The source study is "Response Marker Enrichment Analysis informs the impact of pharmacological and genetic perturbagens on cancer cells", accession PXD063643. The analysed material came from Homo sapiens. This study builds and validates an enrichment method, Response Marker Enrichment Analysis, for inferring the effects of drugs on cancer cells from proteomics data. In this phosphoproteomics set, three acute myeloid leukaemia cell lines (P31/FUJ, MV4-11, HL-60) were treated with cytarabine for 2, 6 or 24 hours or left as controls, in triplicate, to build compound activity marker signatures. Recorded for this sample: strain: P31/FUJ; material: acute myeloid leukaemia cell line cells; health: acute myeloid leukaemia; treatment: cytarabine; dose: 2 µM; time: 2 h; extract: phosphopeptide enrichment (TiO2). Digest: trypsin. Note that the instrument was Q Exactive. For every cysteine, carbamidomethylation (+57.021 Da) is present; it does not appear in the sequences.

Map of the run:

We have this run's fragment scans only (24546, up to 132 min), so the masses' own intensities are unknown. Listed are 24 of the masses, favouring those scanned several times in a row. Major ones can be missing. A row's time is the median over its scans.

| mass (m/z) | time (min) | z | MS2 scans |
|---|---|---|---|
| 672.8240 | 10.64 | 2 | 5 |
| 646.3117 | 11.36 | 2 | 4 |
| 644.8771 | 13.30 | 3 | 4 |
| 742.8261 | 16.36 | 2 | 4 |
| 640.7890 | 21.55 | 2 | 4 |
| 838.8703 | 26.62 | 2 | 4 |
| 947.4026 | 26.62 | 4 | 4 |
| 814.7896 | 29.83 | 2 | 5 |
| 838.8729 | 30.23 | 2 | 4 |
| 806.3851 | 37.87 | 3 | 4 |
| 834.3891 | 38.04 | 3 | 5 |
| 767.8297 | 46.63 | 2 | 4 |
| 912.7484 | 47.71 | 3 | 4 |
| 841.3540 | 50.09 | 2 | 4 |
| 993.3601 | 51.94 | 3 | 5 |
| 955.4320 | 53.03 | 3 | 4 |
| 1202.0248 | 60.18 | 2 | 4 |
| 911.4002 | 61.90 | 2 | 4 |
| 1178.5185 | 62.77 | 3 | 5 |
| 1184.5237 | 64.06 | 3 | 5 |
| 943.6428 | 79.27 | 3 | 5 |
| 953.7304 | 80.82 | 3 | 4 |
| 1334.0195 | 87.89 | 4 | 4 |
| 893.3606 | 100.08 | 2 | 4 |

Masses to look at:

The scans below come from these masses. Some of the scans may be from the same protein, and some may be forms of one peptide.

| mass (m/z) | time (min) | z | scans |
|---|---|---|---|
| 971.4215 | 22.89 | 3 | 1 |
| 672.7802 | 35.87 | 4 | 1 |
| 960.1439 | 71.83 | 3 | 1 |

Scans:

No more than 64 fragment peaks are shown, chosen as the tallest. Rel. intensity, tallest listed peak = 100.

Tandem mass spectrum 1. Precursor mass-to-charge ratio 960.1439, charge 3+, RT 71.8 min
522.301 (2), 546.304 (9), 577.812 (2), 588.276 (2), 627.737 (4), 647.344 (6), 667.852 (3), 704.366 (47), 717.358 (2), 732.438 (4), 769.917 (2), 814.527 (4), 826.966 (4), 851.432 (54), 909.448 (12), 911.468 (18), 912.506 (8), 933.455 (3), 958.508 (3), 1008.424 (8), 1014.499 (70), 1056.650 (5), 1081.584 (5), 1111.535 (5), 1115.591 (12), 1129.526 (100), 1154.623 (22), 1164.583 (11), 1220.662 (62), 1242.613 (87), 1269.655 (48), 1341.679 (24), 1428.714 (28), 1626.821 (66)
Match: NKPLS[Phospho]PIKLT[Phospho]PTSVLDYFGTGSVQR
P(correct): 98%
From: Replication factor C subunit 1 (RFC1, P35251)
Fragment ions: b5-H3PO4 = 522.30; y5 = 546.30; b10-H3PO4^2 = 577.81; internal PLS[Phospho]PI = 588.28; y6 = 647.34; y7 = 704.37; b7-H3PO4 = 732.44; b14-H3PO4^2 = 769.92; y8 = 851.43; b8 = 958.51; y9 = 1014.50; y10 = 1129.53; b10-H3PO4 = 1154.62; y21-H3PO4^2 = 1164.58; y11 = 1242.61; y23-H3PO4^2 = 1269.66; y12 = 1341.68; y13 = 1428.71; y15 = 1626.82

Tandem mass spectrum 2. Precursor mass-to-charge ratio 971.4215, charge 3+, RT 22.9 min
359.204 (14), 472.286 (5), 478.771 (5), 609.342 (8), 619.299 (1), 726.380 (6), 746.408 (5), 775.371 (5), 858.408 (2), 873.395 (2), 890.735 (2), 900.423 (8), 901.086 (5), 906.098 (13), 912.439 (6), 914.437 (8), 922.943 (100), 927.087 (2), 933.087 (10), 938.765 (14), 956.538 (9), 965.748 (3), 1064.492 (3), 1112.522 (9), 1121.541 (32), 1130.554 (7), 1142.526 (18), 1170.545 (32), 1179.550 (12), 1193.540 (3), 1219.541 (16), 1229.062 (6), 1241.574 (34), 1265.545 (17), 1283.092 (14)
Match: S[Phospho]GSGSVGNGSSRYSPSQNS[Phospho]PIHHIPSR
P(correct): 25%
Competing matches: SGS[Phospho]GSVGNGSSRYSPSQNS[Phospho]PIHHIPSR (confidence 25%); SGSGS[Phospho]VGNGSSRYSPSQNS[Phospho]PIHHIPSR (confidence 15%); SGSGSVGNGSSRYS[Phospho]PSQNS[Phospho]PIHHIPSR (confidence 10%)
The site of the modification is ambiguous.
From: Bcl-2-associated transcription factor 1 (BCLAF1, Q9NYF8), if the peptide is right
Fragment ions under the best match: y3 = 359.20; y4 = 472.29; y8^2 = 478.77; y5 = 609.34; y10^2 = 619.30; y13-H3PO4^2 = 726.38; y6 = 746.41; y13^2 = 775.37; y15^2 = 900.42; prec-H3PO4^3 = 938.77; y8 = 956.54; prec-NH3^3 = 965.75; y21-H3PO4^2 = 1130.55; y20-NH3^2 = 1142.53; y21-H2O^2 = 1170.55; y21^2 = 1179.55; y22^2 = 1229.06; b14-H3PO4 = 1265.55

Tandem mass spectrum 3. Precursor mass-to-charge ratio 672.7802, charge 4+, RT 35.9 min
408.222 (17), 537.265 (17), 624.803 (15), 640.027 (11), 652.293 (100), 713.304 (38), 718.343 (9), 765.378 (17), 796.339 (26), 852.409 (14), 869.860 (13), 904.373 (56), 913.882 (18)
Match: S[Phospho]QEEPKDTFEHDPSESIDEFNK
P(correct): 70%
Competing matches: SQEEPKDT[Phospho]FEHDPSESIDEFNK (confidence 10%); SQEEPKDTFEHDPS[Phospho]ESIDEFNK (confidence 10%)
The site of the modification is ambiguous.
From: Bcl-2-associated transcription factor 1 (BCLAF1, Q9NYF8)
Fragment ions under the best match: y3 = 408.22; y4 = 537.27; y5 = 652.29; b12-H3PO4^2 = 713.30; internal PKDTFE = 718.34; y6 = 765.38; b7-H3PO4 = 796.34; y7 = 852.41; b15-H3PO4^2 = 869.86

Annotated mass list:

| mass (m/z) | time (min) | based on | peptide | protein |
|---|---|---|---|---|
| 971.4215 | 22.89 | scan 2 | S[Phospho]GSGSVGNGSSRYSPSQNS[Phospho]PIHHIPSR (only a guess) | BCLAF1, if the peptide is right |
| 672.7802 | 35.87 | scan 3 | S[Phospho]QEEPKDTFEHDPSESIDEFNK (site uncertain) | BCLAF1 |
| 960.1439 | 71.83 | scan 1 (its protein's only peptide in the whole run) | NKPLS[Phospho]PIKLT[Phospho]PTSVLDYFGTGSVQR | RFC1 (rests on one peptide) |